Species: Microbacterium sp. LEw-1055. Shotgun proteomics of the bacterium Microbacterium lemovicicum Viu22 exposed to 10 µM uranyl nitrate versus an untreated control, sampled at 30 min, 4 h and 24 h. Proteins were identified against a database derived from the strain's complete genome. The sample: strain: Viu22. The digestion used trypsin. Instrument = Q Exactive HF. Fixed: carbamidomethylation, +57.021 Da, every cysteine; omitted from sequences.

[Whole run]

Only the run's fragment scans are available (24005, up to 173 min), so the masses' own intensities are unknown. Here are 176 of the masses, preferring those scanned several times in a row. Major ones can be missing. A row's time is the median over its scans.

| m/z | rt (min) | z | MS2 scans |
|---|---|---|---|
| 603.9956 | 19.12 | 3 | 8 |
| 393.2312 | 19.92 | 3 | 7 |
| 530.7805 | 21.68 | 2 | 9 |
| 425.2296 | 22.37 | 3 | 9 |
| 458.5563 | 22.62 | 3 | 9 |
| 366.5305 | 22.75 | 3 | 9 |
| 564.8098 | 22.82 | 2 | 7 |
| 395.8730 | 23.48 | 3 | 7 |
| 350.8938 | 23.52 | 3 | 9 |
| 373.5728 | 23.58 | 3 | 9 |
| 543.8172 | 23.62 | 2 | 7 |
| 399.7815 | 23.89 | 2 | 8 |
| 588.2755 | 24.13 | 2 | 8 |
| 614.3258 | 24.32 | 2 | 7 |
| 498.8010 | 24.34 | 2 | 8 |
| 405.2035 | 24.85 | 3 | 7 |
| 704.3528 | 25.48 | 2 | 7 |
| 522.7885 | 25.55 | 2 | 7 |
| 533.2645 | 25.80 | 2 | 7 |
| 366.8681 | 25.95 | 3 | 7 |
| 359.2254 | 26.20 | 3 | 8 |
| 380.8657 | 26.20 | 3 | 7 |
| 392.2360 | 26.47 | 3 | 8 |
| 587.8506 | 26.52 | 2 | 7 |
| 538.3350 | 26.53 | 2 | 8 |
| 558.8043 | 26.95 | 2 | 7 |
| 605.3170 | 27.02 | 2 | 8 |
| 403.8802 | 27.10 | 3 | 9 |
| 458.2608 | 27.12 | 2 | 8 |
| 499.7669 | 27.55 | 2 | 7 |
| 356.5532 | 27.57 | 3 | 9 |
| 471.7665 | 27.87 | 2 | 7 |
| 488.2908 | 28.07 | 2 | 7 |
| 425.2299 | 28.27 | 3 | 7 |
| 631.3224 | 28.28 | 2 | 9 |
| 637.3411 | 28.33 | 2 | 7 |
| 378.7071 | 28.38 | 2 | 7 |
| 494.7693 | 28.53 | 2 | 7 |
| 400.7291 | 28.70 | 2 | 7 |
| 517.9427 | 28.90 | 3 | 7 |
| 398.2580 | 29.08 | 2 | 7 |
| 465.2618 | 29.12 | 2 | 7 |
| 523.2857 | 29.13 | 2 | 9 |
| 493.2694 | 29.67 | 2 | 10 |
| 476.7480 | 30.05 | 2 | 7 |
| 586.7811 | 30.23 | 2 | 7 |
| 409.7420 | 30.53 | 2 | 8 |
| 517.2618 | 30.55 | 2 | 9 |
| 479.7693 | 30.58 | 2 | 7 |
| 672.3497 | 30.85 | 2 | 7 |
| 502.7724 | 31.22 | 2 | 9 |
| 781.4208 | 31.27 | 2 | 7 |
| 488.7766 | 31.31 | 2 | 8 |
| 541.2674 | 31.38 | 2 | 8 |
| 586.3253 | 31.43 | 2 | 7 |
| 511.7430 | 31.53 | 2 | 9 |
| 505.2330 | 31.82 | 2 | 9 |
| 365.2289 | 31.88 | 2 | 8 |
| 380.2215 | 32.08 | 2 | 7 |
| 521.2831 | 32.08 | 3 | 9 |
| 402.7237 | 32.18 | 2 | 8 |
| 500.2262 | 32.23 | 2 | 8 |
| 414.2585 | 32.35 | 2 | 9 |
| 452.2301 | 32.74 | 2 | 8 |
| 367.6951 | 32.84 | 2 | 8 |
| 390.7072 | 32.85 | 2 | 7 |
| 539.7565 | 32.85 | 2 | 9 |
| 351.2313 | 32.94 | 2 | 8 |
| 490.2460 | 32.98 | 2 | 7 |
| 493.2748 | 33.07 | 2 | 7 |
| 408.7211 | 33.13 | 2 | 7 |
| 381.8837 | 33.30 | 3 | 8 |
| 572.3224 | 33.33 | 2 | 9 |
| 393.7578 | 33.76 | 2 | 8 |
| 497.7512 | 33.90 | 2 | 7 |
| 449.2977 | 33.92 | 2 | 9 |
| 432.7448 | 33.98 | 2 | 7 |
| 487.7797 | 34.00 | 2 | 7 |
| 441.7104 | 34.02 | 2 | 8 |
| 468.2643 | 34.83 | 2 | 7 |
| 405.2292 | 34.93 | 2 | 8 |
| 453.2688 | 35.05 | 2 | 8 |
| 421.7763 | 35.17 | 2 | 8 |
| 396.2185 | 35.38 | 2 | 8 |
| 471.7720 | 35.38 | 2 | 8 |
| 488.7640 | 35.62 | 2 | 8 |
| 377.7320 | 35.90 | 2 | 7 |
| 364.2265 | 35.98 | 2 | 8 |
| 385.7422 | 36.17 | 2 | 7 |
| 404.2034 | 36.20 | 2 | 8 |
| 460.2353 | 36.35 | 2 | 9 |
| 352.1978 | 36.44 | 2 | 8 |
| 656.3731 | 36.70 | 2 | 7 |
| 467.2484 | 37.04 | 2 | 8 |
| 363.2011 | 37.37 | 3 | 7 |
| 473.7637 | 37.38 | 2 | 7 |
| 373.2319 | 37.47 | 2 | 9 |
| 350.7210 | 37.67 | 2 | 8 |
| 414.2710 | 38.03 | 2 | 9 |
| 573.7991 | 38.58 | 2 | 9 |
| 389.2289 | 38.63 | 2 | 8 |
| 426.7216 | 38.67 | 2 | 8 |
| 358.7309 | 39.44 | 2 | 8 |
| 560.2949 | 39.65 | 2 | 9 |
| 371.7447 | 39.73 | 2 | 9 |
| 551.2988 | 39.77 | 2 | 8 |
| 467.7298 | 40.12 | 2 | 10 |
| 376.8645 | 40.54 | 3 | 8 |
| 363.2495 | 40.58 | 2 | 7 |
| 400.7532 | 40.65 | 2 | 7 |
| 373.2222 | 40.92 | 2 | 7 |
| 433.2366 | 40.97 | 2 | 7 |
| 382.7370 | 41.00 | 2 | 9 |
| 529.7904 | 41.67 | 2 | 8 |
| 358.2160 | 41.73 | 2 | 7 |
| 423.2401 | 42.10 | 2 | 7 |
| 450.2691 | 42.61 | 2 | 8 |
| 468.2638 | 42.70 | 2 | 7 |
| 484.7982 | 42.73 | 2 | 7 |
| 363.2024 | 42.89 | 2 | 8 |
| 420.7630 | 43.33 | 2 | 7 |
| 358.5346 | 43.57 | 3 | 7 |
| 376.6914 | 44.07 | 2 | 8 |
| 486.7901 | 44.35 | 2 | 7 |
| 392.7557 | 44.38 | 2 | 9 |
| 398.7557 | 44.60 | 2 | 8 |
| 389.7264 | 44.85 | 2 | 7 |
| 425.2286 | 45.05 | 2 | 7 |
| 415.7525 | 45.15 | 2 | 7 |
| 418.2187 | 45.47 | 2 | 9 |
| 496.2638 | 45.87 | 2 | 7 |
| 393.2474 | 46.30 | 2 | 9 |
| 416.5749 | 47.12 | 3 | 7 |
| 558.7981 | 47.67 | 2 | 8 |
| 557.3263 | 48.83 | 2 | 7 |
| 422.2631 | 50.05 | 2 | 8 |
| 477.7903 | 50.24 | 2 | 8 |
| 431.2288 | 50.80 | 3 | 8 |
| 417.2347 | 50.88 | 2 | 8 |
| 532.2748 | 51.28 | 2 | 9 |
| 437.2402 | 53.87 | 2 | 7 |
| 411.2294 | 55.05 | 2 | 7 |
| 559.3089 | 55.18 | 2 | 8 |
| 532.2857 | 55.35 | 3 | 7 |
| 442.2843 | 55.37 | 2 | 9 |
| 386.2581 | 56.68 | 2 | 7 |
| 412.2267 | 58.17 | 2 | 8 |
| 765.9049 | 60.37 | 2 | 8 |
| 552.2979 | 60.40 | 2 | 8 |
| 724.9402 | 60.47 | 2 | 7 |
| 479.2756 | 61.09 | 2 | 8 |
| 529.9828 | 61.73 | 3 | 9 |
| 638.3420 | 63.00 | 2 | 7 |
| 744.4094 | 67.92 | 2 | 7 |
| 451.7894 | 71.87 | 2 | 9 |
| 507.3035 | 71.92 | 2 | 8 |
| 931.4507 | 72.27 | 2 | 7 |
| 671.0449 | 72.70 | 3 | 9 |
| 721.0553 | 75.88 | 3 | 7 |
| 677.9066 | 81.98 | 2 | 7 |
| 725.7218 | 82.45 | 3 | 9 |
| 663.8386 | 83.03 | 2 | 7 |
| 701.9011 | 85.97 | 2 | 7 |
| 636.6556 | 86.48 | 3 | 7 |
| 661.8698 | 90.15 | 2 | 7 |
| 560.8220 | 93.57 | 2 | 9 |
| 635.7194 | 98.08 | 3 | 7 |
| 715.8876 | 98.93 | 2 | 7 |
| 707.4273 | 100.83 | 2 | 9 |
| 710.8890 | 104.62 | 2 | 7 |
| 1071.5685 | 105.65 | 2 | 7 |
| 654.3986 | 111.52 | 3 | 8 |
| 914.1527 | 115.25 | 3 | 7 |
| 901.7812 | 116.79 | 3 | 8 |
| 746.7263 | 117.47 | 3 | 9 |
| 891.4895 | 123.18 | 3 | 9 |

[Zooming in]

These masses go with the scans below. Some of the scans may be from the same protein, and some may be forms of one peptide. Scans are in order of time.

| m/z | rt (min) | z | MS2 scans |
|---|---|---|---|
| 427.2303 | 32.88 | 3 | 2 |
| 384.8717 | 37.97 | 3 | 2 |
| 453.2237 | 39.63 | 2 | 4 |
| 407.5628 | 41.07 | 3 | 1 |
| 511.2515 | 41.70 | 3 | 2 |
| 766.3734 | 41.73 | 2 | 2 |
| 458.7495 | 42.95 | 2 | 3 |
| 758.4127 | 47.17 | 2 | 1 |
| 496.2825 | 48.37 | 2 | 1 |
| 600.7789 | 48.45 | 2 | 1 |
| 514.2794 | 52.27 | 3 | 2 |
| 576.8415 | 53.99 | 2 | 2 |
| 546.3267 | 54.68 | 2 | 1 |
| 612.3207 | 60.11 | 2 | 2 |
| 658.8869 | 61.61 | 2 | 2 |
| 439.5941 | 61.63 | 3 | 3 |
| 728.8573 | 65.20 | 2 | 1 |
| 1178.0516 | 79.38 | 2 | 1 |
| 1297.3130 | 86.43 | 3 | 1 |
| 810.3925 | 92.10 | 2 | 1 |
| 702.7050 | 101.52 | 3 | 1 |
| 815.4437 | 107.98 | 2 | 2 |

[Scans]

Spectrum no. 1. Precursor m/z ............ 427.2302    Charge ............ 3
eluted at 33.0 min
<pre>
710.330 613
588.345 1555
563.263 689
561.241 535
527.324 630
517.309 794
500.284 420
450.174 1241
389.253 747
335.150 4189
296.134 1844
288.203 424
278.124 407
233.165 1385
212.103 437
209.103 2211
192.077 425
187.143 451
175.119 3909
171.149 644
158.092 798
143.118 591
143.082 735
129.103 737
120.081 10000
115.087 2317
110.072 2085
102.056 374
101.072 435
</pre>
Call: AHSPEGLAQTLR [near certain]
What each peak is:
<pre>
710.330 613 "unknown"
588.345 1555 "y5"
563.263 689 "unknown"
561.241 535 "b6-H2O"
527.324 630 "unknown"
517.309 794 "y4"
500.284 420 "y4-NH3"
450.174 1241 "unknown"
389.253 747 "y3"
335.150 4189 "unknown"
296.134 1844 "b3"
288.203 424 "y2"
278.124 407 "b3-H2O"
233.165 1385 "unknown"
212.103 437 "unknown"
209.103 2211 "b2"
192.077 425 "unknown"
187.143 451 "unknown"
175.119 3909 "y1"
171.149 644 "unknown"
158.092 798 "y1-NH3"
143.118 591 "unknown"
143.082 735 "unknown"
129.103 737 "unknown"
120.081 10000 "unknown"
115.087 2317 "unknown"
110.072 2085 "H immonium"
102.056 374 "E immonium"
101.072 435 "Q immonium"
</pre>

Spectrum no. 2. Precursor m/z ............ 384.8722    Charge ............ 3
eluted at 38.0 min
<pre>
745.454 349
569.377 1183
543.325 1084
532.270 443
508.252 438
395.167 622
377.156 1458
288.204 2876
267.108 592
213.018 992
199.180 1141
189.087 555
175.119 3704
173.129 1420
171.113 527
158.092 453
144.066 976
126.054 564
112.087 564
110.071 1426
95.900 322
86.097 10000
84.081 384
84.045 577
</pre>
Call: HEQLIEDIR [near certain]
What each peak is:
<pre>
745.454 349 "unknown"
569.377 1183 "unknown"
543.325 1084 "unknown"
532.270 443 "y4"
508.252 438 "b4"
395.167 622 "b3"
377.156 1458 "b3-H2O"
288.204 2876 "y2"
267.108 592 "b2"
213.018 992 "unknown"
199.180 1141 "unknown"
189.087 555 "unknown"
175.119 3704 "y1"
173.129 1420 "unknown"
171.113 527 "unknown"
158.092 453 "y1-NH3"
144.066 976 "unknown"
126.054 564 "unknown"
112.087 564 "R-NH3 immonium"
110.071 1426 "H immonium"
95.900 322 "unknown"
86.097 10000 "L/I immonium"
84.081 384 "unknown"
84.045 577 "E-H2O immonium"
</pre>

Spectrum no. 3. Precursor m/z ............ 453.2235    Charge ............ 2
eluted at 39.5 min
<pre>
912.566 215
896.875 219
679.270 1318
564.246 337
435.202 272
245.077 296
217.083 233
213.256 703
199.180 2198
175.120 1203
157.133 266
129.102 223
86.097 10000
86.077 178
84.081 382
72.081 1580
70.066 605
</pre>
Call: LLDEMER [near certain]
From: DUF3040 domain-containing protein (RSA3_08470, A0A147F849, Microbacterium testaceum)
What each peak is:
<pre>
912.566 215 "unknown"
896.875 219 "unknown"
679.270 1318 "y5"
564.246 337 "y4"
435.202 272 "y3"
245.077 296 "internal DE"
217.083 233 "internal DE-CO"
213.256 703 "unknown"
199.180 2198 "a2"
175.120 1203 "y1"
157.133 266 "unknown"
129.102 223 "unknown"
86.097 10000 "L/I immonium"
86.077 178 "unknown"
84.081 382 "unknown"
72.081 1580 "unknown"
70.066 605 "unknown"
</pre>

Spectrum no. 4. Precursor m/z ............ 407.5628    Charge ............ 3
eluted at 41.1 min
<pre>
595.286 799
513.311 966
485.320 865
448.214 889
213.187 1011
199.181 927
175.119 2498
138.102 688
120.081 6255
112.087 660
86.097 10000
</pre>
Call: RSAVVIFASDR [very likely]
What each peak is:
<pre>
595.286 799 "y5"
513.311 966 "b5"
485.320 865 "a5"
448.214 889 "y4"
213.187 1011 "unknown"
199.181 927 "unknown"
175.119 2498 "y1"
138.102 688 "unknown"
120.081 6255 "F immonium"
112.087 660 "R-NH3 immonium"
86.097 10000 "L/I immonium"
</pre>

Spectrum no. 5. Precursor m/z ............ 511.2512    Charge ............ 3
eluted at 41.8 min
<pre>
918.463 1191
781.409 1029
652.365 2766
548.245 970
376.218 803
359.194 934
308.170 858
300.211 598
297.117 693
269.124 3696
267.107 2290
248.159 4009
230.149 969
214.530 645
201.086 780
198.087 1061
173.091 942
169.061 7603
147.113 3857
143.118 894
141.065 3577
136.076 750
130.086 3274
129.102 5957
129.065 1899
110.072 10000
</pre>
Call: EGGAEGIHEYLQTK [very likely]
What each peak is:
<pre>
918.463 1191 "y7"
781.409 1029 "y6"
652.365 2766 "y5"
548.245 970 "unknown"
376.218 803 "y3"
359.194 934 "y3-NH3"
308.170 858 "internal GIH"
300.211 598 "unknown"
297.117 693 "b4-H2O"
269.124 3696 "unknown"
267.107 2290 "internal HE"
248.159 4009 "y2"
230.149 969 "y2-H2O"
214.530 645 "unknown"
201.086 780 "internal AE"
198.087 1061 "unknown"
173.091 942 "internal AE-CO"
169.061 7603 "b2-H2O"
147.113 3857 "y1"
143.118 894 "unknown"
141.065 3577 "unknown"
136.076 750 "Y immonium"
130.086 3274 "y1-NH3"
129.102 5957 "y1-H2O"
129.065 1899 "internal GA"
110.072 10000 "H immonium"
</pre>

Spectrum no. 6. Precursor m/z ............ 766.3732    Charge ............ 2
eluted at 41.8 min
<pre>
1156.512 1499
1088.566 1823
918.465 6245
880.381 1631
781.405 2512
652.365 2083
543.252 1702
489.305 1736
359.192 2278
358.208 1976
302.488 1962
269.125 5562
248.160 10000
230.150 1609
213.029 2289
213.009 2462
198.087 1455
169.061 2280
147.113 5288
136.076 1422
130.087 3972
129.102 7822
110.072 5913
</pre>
The same neutral mass as scan 5, in a different charge state and at about the same time. Shared peaks include that scan's y1, y2, y5, y6 and y7.
Call: EGGAEGIHEYLQTK [near certain]
What each peak is:
<pre>
1156.512 1499 "b11"
1088.566 1823 "y9"
918.465 6245 "y7"
880.381 1631 "b9"
781.405 2512 "y6"
652.365 2083 "y5"
543.252 1702 "internal IHEY"
489.305 1736 "y4"
359.192 2278 "y3-NH3"
358.208 1976 "y3-H2O"
302.488 1962 "unknown"
269.125 5562 "unknown"
248.160 10000 "y2"
230.150 1609 "y2-H2O"
213.029 2289 "unknown"
213.009 2462 "unknown"
198.087 1455 "unknown"
169.061 2280 "b2-H2O"
147.113 5288 "y1"
136.076 1422 "Y immonium"
130.087 3972 "y1-NH3"
129.102 7822 "y1-H2O"
110.072 5913 "H immonium"
</pre>

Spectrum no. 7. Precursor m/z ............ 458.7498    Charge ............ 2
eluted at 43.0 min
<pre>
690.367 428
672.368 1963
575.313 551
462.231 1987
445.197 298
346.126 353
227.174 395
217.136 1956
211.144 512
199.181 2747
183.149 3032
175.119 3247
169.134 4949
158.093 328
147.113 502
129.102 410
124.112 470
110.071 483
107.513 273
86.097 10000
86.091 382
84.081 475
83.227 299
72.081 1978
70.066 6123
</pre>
Call: LMPLTADR [near certain]
From: Glucose-1-phosphate adenylyltransferase (glgC, A0A2T7WLQ3, Microbacterium testaceum)
What each peak is:
<pre>
690.367 428 "unknown"
672.368 1963 "y6"
575.313 551 "y5"
462.231 1987 "y4"
445.197 298 "y4-NH3"
346.126 353 "unknown"
227.174 395 "unknown"
217.136 1956 "a2"
211.144 512 "internal PL"
199.181 2747 "unknown"
183.149 3032 "internal PL-CO"
175.119 3247 "y1"
169.134 4949 "unknown"
158.093 328 "y1-NH3"
147.113 502 "unknown"
129.102 410 "unknown"
124.112 470 "unknown"
110.071 483 "unknown"
107.513 273 "unknown"
86.097 10000 "L/I immonium"
86.091 382 "unknown"
84.081 475 "unknown"
83.227 299 "unknown"
72.081 1978 "unknown"
70.066 6123 "P immonium"
</pre>

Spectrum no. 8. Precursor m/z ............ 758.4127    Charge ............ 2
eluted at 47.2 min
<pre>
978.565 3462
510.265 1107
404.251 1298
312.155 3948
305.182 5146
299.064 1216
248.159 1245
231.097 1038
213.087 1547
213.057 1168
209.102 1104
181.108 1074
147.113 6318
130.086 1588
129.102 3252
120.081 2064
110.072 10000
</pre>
Call: ETVAHGGTVLFVGTK [very likely]
What each peak is:
<pre>
978.565 3462 "y10"
510.265 1107 "unknown"
404.251 1298 "y4"
312.155 3948 "b3-H2O"
305.182 5146 "y3"
299.064 1216 "unknown"
248.159 1245 "y2"
231.097 1038 "b2"
213.087 1547 "b2-H2O"
213.057 1168 "unknown"
209.102 1104 "internal AH"
181.108 1074 "internal AH-CO"
147.113 6318 "y1"
130.086 1588 "y1-NH3"
129.102 3252 "y1-H2O"
120.081 2064 "F immonium"
110.072 10000 "H immonium"
</pre>

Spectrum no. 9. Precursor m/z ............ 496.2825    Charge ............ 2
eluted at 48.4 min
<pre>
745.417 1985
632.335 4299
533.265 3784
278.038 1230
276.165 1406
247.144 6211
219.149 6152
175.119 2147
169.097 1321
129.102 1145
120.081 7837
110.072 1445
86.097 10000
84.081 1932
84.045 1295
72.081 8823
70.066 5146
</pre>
Call: VFIVGAETR [near certain]
What each peak is:
<pre>
745.417 1985 "y7"
632.335 4299 "y6"
533.265 3784 "y5"
278.038 1230 "unknown"
276.165 1406 "y2"
247.144 6211 "b2"
219.149 6152 "a2"
175.119 2147 "y1"
169.097 1321 "unknown"
129.102 1145 "unknown"
120.081 7837 "F immonium"
110.072 1445 "unknown"
86.097 10000 "L/I immonium"
84.081 1932 "unknown"
84.045 1295 "E-H2O immonium"
72.081 8823 "V immonium"
70.066 5146 "unknown"
</pre>

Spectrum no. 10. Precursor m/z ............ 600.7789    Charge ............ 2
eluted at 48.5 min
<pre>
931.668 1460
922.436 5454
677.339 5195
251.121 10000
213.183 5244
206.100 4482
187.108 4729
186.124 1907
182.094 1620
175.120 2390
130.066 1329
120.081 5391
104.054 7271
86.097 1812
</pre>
Call: MFSSAPNSFGR [very likely]
What each peak is:
<pre>
931.668 1460 "unknown"
922.436 5454 "y9"
677.339 5195 "y6"
251.121 10000 "a2"
213.183 5244 "unknown"
206.100 4482 "unknown"
187.108 4729 "unknown"
186.124 1907 "unknown"
182.094 1620 "unknown"
175.120 2390 "y1"
130.066 1329 "unknown"
120.081 5391 "F immonium"
104.054 7271 "M immonium"
86.097 1812 "unknown"
</pre>

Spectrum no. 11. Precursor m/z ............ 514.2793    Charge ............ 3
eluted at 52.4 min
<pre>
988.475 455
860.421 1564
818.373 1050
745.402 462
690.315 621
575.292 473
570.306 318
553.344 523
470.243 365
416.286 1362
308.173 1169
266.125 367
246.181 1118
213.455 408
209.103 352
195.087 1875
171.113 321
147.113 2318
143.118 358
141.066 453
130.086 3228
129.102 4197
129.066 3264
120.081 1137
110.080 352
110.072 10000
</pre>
Call: GADGFRVDVAHGLVK [very likely]
What each peak is:
<pre>
988.475 455 "b10"
860.421 1564 "unknown"
818.373 1050 "b8"
745.402 462 "unknown"
690.315 621 "unknown"
575.292 473 "unknown"
570.306 318 "unknown"
553.344 523 "y5"
470.243 365 "unknown"
416.286 1362 "y4"
308.173 1169 "internal VAH"
266.125 367 "internal AHG"
246.181 1118 "y2"
213.455 408 "unknown"
209.103 352 "internal AH"
195.087 1875 "internal HG"
171.113 321 "internal VA"
147.113 2318 "y1"
143.118 358 "internal VA-CO"
141.066 453 "unknown"
130.086 3228 "y1-NH3"
129.102 4197 "y1-H2O"
129.066 3264 "b2"
120.081 1137 "F immonium"
110.080 352 "unknown"
110.072 10000 "H immonium"
</pre>

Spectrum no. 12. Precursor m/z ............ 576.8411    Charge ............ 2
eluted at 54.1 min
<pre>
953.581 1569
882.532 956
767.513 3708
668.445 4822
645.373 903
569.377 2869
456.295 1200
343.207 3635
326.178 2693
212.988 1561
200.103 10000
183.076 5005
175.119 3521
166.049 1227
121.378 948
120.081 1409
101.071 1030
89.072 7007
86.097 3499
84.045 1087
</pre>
Call: AQADVVIIPAR [near certain]
What each peak is:
<pre>
953.581 1569 "y9"
882.532 956 "y8"
767.513 3708 "y7"
668.445 4822 "y6"
645.373 903 "unknown"
569.377 2869 "y5"
456.295 1200 "y4"
343.207 3635 "y3"
326.178 2693 "y3-NH3"
212.988 1561 "unknown"
200.103 10000 "b2"
183.076 5005 "b2-NH3"
175.119 3521 "y1"
166.049 1227 "unknown"
121.378 948 "unknown"
120.081 1409 "unknown"
101.071 1030 "Q immonium"
89.072 7007 "unknown"
86.097 3499 "L/I immonium"
84.045 1087 "Q-NH3 immonium"
</pre>

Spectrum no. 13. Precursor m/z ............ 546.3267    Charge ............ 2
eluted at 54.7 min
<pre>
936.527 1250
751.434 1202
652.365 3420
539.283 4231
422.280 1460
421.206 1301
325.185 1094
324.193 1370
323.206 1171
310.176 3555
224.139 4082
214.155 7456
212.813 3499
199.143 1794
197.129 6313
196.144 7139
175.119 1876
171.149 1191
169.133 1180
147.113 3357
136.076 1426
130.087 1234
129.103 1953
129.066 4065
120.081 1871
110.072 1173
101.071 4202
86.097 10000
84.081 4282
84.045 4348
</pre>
Call: QIVVLTQYK [very likely]; else QLVVLTQYK [long shot]
The sequence fits with Ile and with Leu.
From: Glucose-1-phosphate adenylyltransferase (glgC, A0A2T7WLQ3, Microbacterium testaceum)
What each peak is (best match):
<pre>
936.527 1250 "unknown"
751.434 1202 "y6"
652.365 3420 "y5"
539.283 4231 "y4"
422.280 1460 "b4-H2O"
421.206 1301 "y3-NH3"
325.185 1094 "unknown"
324.193 1370 "b3-NH3"
323.206 1171 "b3-H2O"
310.176 3555 "y2"
224.139 4082 "b2-H2O"
214.155 7456 "a2"
212.813 3499 "unknown"
199.143 1794 "internal VV"
197.129 6313 "unknown"
196.144 7139 "unknown"
175.119 1876 "unknown"
171.149 1191 "internal VV-CO"
169.133 1180 "unknown"
147.113 3357 "y1"
136.076 1426 "Y immonium"
130.087 1234 "y1-NH3"
129.103 1953 "y1-H2O"
129.066 4065 "unknown"
120.081 1871 "unknown"
110.072 1173 "unknown"
101.071 4202 "a1"
86.097 10000 "L/I immonium"
84.081 4282 "K-NH3 immonium"
84.045 4348 "Q-NH3 immonium"
</pre>

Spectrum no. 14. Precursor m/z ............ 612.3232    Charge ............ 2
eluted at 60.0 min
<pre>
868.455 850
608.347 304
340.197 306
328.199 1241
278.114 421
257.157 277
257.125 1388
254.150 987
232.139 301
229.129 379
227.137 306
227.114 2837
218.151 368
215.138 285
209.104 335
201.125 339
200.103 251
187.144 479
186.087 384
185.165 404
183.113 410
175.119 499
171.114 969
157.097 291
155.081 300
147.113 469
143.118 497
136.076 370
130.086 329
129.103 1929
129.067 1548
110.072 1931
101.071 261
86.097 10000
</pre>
Call: AGAGVTLNEALHA [near certain]
What each peak is:
<pre>
868.455 850 "y8"
608.347 304 "unknown"
340.197 306 "y3"
328.199 1241 "unknown"
278.114 421 "unknown"
257.157 277 "unknown"
257.125 1388 "b4"
254.150 987 "unknown"
232.139 301 "unknown"
229.129 379 "a4"
227.137 306 "unknown"
227.114 2837 "y2"
218.151 368 "unknown"
215.138 285 "internal TL"
209.104 335 "y2-H2O"
201.125 339 "internal VT"
200.103 251 "b3"
187.144 479 "internal TL-CO"
186.087 384 "internal GAG"
185.165 404 "unknown"
183.113 410 "internal VT-H2O"
175.119 499 "unknown"
171.114 969 "unknown"
157.097 291 "internal GV"
155.081 300 "unknown"
147.113 469 "unknown"
143.118 497 "unknown"
136.076 370 "unknown"
130.086 329 "unknown"
129.103 1929 "internal GV-CO"
129.067 1548 "b2"
110.072 1931 "H immonium"
101.071 261 "a2"
86.097 10000 "L/I immonium"
</pre>

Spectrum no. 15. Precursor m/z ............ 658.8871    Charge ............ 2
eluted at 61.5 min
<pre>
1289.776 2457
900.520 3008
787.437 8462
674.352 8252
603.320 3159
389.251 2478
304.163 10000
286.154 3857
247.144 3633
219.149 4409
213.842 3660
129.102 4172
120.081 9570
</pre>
Call: VFGIILAGGEGKR [near certain]
From: Glucose-1-phosphate adenylyltransferase (glgC, A0A2T7WLQ3, Microbacterium testaceum)
What each peak is:
<pre>
1289.776 2457 "unknown"
900.520 3008 "y9"
787.437 8462 "y8"
674.352 8252 "y7"
603.320 3159 "y6"
389.251 2478 "unknown"
304.163 10000 "b3"
286.154 3857 "b3-H2O"
247.144 3633 "b2"
219.149 4409 "a2"
213.842 3660 "unknown"
129.102 4172 "unknown"
120.081 9570 "F immonium"
</pre>

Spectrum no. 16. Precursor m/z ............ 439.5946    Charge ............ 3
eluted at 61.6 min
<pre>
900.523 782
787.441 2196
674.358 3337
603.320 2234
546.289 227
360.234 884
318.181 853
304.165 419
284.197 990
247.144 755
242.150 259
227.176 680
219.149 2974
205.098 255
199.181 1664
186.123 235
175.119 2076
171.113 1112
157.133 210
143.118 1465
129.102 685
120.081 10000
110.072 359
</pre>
The same neutral mass as scan 15, at another charge and at about the same time. The peaks in common include that scan's b2, b3, y6, y7, y8 and y9.
Call: VFGIILAGGEGKR [near certain]
From: Glucose-1-phosphate adenylyltransferase (glgC, A0A2T7WLQ3, Microbacterium testaceum)
What each peak is:
<pre>
900.523 782 "y9"
787.441 2196 "y8"
674.358 3337 "y7"
603.320 2234 "y6"
546.289 227 "unknown"
360.234 884 "y3"
318.181 853 "internal FGI"
304.165 419 "b3"
284.197 990 "internal GII"
247.144 755 "b2"
242.150 259 "internal LAG"
227.176 680 "internal II"
219.149 2974 "a2"
205.098 255 "internal FG"
199.181 1664 "internal II-CO"
186.123 235 "internal GK"
175.119 2076 "y1"
171.113 1112 "internal GI"
157.133 210 "unknown"
143.118 1465 "internal GI-CO"
129.102 685 "unknown"
120.081 10000 "F immonium"
110.072 359 "unknown"
</pre>

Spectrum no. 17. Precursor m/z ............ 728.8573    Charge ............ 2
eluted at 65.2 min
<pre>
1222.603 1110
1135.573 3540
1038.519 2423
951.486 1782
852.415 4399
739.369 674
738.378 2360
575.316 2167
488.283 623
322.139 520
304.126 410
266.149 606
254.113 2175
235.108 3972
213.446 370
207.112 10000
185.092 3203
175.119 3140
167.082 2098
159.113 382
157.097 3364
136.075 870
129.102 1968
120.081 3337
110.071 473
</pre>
Call: AYSPSVNYSALER [toss-up]; else SFSPSVNYSALER [toss-up]
Another sequence also explains some of the peaks.
What each peak is (best match):
<pre>
1222.603 1110 "y11"
1135.573 3540 "y10"
1038.519 2423 "y9"
951.486 1782 "y8"
852.415 4399 "y7"
739.369 674 "unknown"
738.378 2360 "y6"
575.316 2167 "y5"
488.283 623 "y4"
322.139 520 "b3"
304.126 410 "b3-H2O"
266.149 606 "unknown"
254.113 2175 "unknown"
235.108 3972 "b2"
213.446 370 "unknown"
207.112 10000 "a2"
185.092 3203 "internal SP"
175.119 3140 "y1"
167.082 2098 "internal SP-H2O"
159.113 382 "unknown"
157.097 3364 "internal SP-CO"
136.075 870 "Y immonium"
129.102 1968 "unknown"
120.081 3337 "unknown"
110.071 473 "unknown"
</pre>

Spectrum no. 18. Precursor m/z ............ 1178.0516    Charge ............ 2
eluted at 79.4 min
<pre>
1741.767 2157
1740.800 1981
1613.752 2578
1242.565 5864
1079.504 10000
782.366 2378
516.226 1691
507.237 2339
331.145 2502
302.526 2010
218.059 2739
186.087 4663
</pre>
Call: GQGCIVGAGALEYPAEFQGSSEK [very likely]
What each peak is:
<pre>
1741.767 2157 "unknown"
1740.800 1981 "y17"
1613.752 2578 "unknown"
1242.565 5864 "y11"
1079.504 10000 "y10"
782.366 2378 "y7"
516.226 1691 "b5"
507.237 2339 "y5"
331.145 2502 "internal GCI"
302.526 2010 "unknown"
218.059 2739 "internal GC"
186.087 4663 "b2"
</pre>

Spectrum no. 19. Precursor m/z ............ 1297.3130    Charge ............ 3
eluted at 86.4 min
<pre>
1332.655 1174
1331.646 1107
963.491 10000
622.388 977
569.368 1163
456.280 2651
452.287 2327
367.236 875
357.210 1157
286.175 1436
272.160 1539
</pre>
Call: AVTLALASADVSPDDVTHINAHATSTPVGDPNEYTALR [toss-up]
What each peak is:
<pre>
1332.655 1174 "y12 isotope"
1331.646 1107 "y12"
963.491 10000 "y8"
622.388 977 "b7-H2O"
569.368 1163 "b6"
456.280 2651 "b5"
452.287 2327 "unknown"
367.236 875 "b4-H2O"
357.210 1157 "unknown"
286.175 1436 "internal TLA"
272.160 1539 "b3"
</pre>

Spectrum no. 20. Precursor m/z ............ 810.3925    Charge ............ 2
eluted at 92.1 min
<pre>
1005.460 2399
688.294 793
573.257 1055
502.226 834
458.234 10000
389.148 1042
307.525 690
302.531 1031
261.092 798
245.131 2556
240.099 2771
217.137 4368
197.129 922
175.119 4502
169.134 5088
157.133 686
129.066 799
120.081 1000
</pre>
Call: LMEQLGFLDDPADR [near certain]
What each peak is:
<pre>
1005.460 2399 "y9"
688.294 793 "y6"
573.257 1055 "y5"
502.226 834 "b4"
458.234 10000 "y4"
389.148 1042 "internal MEQ"
307.525 690 "unknown"
302.531 1031 "unknown"
261.092 798 "internal ME"
245.131 2556 "b2"
240.099 2771 "unknown"
217.137 4368 "a2"
197.129 922 "unknown"
175.119 4502 "y1"
169.134 5088 "unknown"
157.133 686 "unknown"
129.066 799 "unknown"
120.081 1000 "F immonium"
</pre>

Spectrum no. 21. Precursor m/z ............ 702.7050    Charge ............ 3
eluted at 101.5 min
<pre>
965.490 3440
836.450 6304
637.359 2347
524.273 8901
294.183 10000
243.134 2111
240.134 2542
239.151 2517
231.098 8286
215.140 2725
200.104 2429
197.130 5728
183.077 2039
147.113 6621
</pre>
Call: QKILDEATELEAQITEFK [very likely]
What each peak is:
<pre>
965.490 3440 "y8"
836.450 6304 "y7"
637.359 2347 "y5"
524.273 8901 "y4"
294.183 10000 "y2"
243.134 2111 "internal EL"
240.134 2542 "b2-NH3"
239.151 2517 "b2-H2O"
231.098 8286 "internal TE"
215.140 2725 "internal IT"
200.104 2429 "internal AQ"
197.130 5728 "internal IT-H2O"
183.077 2039 "unknown"
147.113 6621 "y1"
</pre>

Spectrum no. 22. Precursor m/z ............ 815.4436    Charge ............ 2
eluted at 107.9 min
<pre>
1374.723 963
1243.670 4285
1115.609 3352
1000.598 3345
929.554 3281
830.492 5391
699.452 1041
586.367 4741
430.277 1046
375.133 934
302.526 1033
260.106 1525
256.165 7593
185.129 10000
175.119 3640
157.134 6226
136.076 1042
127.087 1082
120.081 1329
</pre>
Call: ALAMGADAVMLGVALAR [near certain]
From: Guanosine monophosphate reductase (MTE01_01150, A0A4Y3QIZ3, Microbacterium testaceum)
What each peak is:
<pre>
1374.723 963 "y14"
1243.670 4285 "unknown"
1115.609 3352 "unknown"
1000.598 3345 "y10"
929.554 3281 "y9"
830.492 5391 "y8"
699.452 1041 "y7"
586.367 4741 "y6"
430.277 1046 "y4"
375.133 934 "internal MGAD"
302.526 1033 "unknown"
260.106 1525 "internal AMG"
256.165 7593 "b3"
185.129 10000 "b2"
175.119 3640 "y1"
157.134 6226 "a2"
136.076 1042 "unknown"
127.087 1082 "unknown"
120.081 1329 "unknown"
</pre>

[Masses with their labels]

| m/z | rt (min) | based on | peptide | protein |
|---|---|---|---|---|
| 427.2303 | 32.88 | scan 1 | AHSPEGLAQTLR | - |
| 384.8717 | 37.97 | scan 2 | HEQLIEDIR | - |
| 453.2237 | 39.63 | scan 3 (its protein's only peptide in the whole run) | LLDEMER | DUF3040 domain-containing protein (A0A147F849) (rests on one peptide) |
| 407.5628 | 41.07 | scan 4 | RSAVVIFASDR | - |
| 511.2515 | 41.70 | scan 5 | EGGAEGIHEYLQTK | - |
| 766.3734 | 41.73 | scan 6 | EGGAEGIHEYLQTK | - |
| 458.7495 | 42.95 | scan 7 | LMPLTADR | glgC |
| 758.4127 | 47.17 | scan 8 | ETVAHGGTVLFVGTK | - |
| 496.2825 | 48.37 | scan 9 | VFIVGAETR | - |
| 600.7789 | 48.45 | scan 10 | MFSSAPNSFGR | - |
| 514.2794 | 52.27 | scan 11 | GADGFRVDVAHGLVK | - |
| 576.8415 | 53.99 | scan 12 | AQADVVIIPAR | - |
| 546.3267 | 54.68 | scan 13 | QIVVLTQYK | glgC |
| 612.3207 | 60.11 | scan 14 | AGAGVTLNEALHA | - |
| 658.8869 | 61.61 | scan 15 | VFGIILAGGEGKR | glgC |
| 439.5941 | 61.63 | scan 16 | VFGIILAGGEGKR | glgC |
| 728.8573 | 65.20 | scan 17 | AYSPSVNYSALER (only a guess) | - |
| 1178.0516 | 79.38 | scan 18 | GQGCIVGAGALEYPAEFQGSSEK | - |
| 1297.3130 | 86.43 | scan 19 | AVTLALASADVSPDDVTHINAHATSTPVGDPNEYTALR (uncertain) | - |
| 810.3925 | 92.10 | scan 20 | LMEQLGFLDDPADR | - |
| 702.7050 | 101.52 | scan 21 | QKILDEATELEAQITEFK | - |
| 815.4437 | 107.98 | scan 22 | ALAMGADAVMLGVALAR | Guanosine monophosphate reductase (A0A4Y3QIZ3) |

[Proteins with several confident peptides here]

- Scans 7, 13, 15 and 16: 3 peptides of Glucose-1-phosphate adenylyltransferase (glgC, A0A2T7WLQ3, Microbacterium testaceum). These scans cover residues 7-27 and 55-63 of its 414 residues.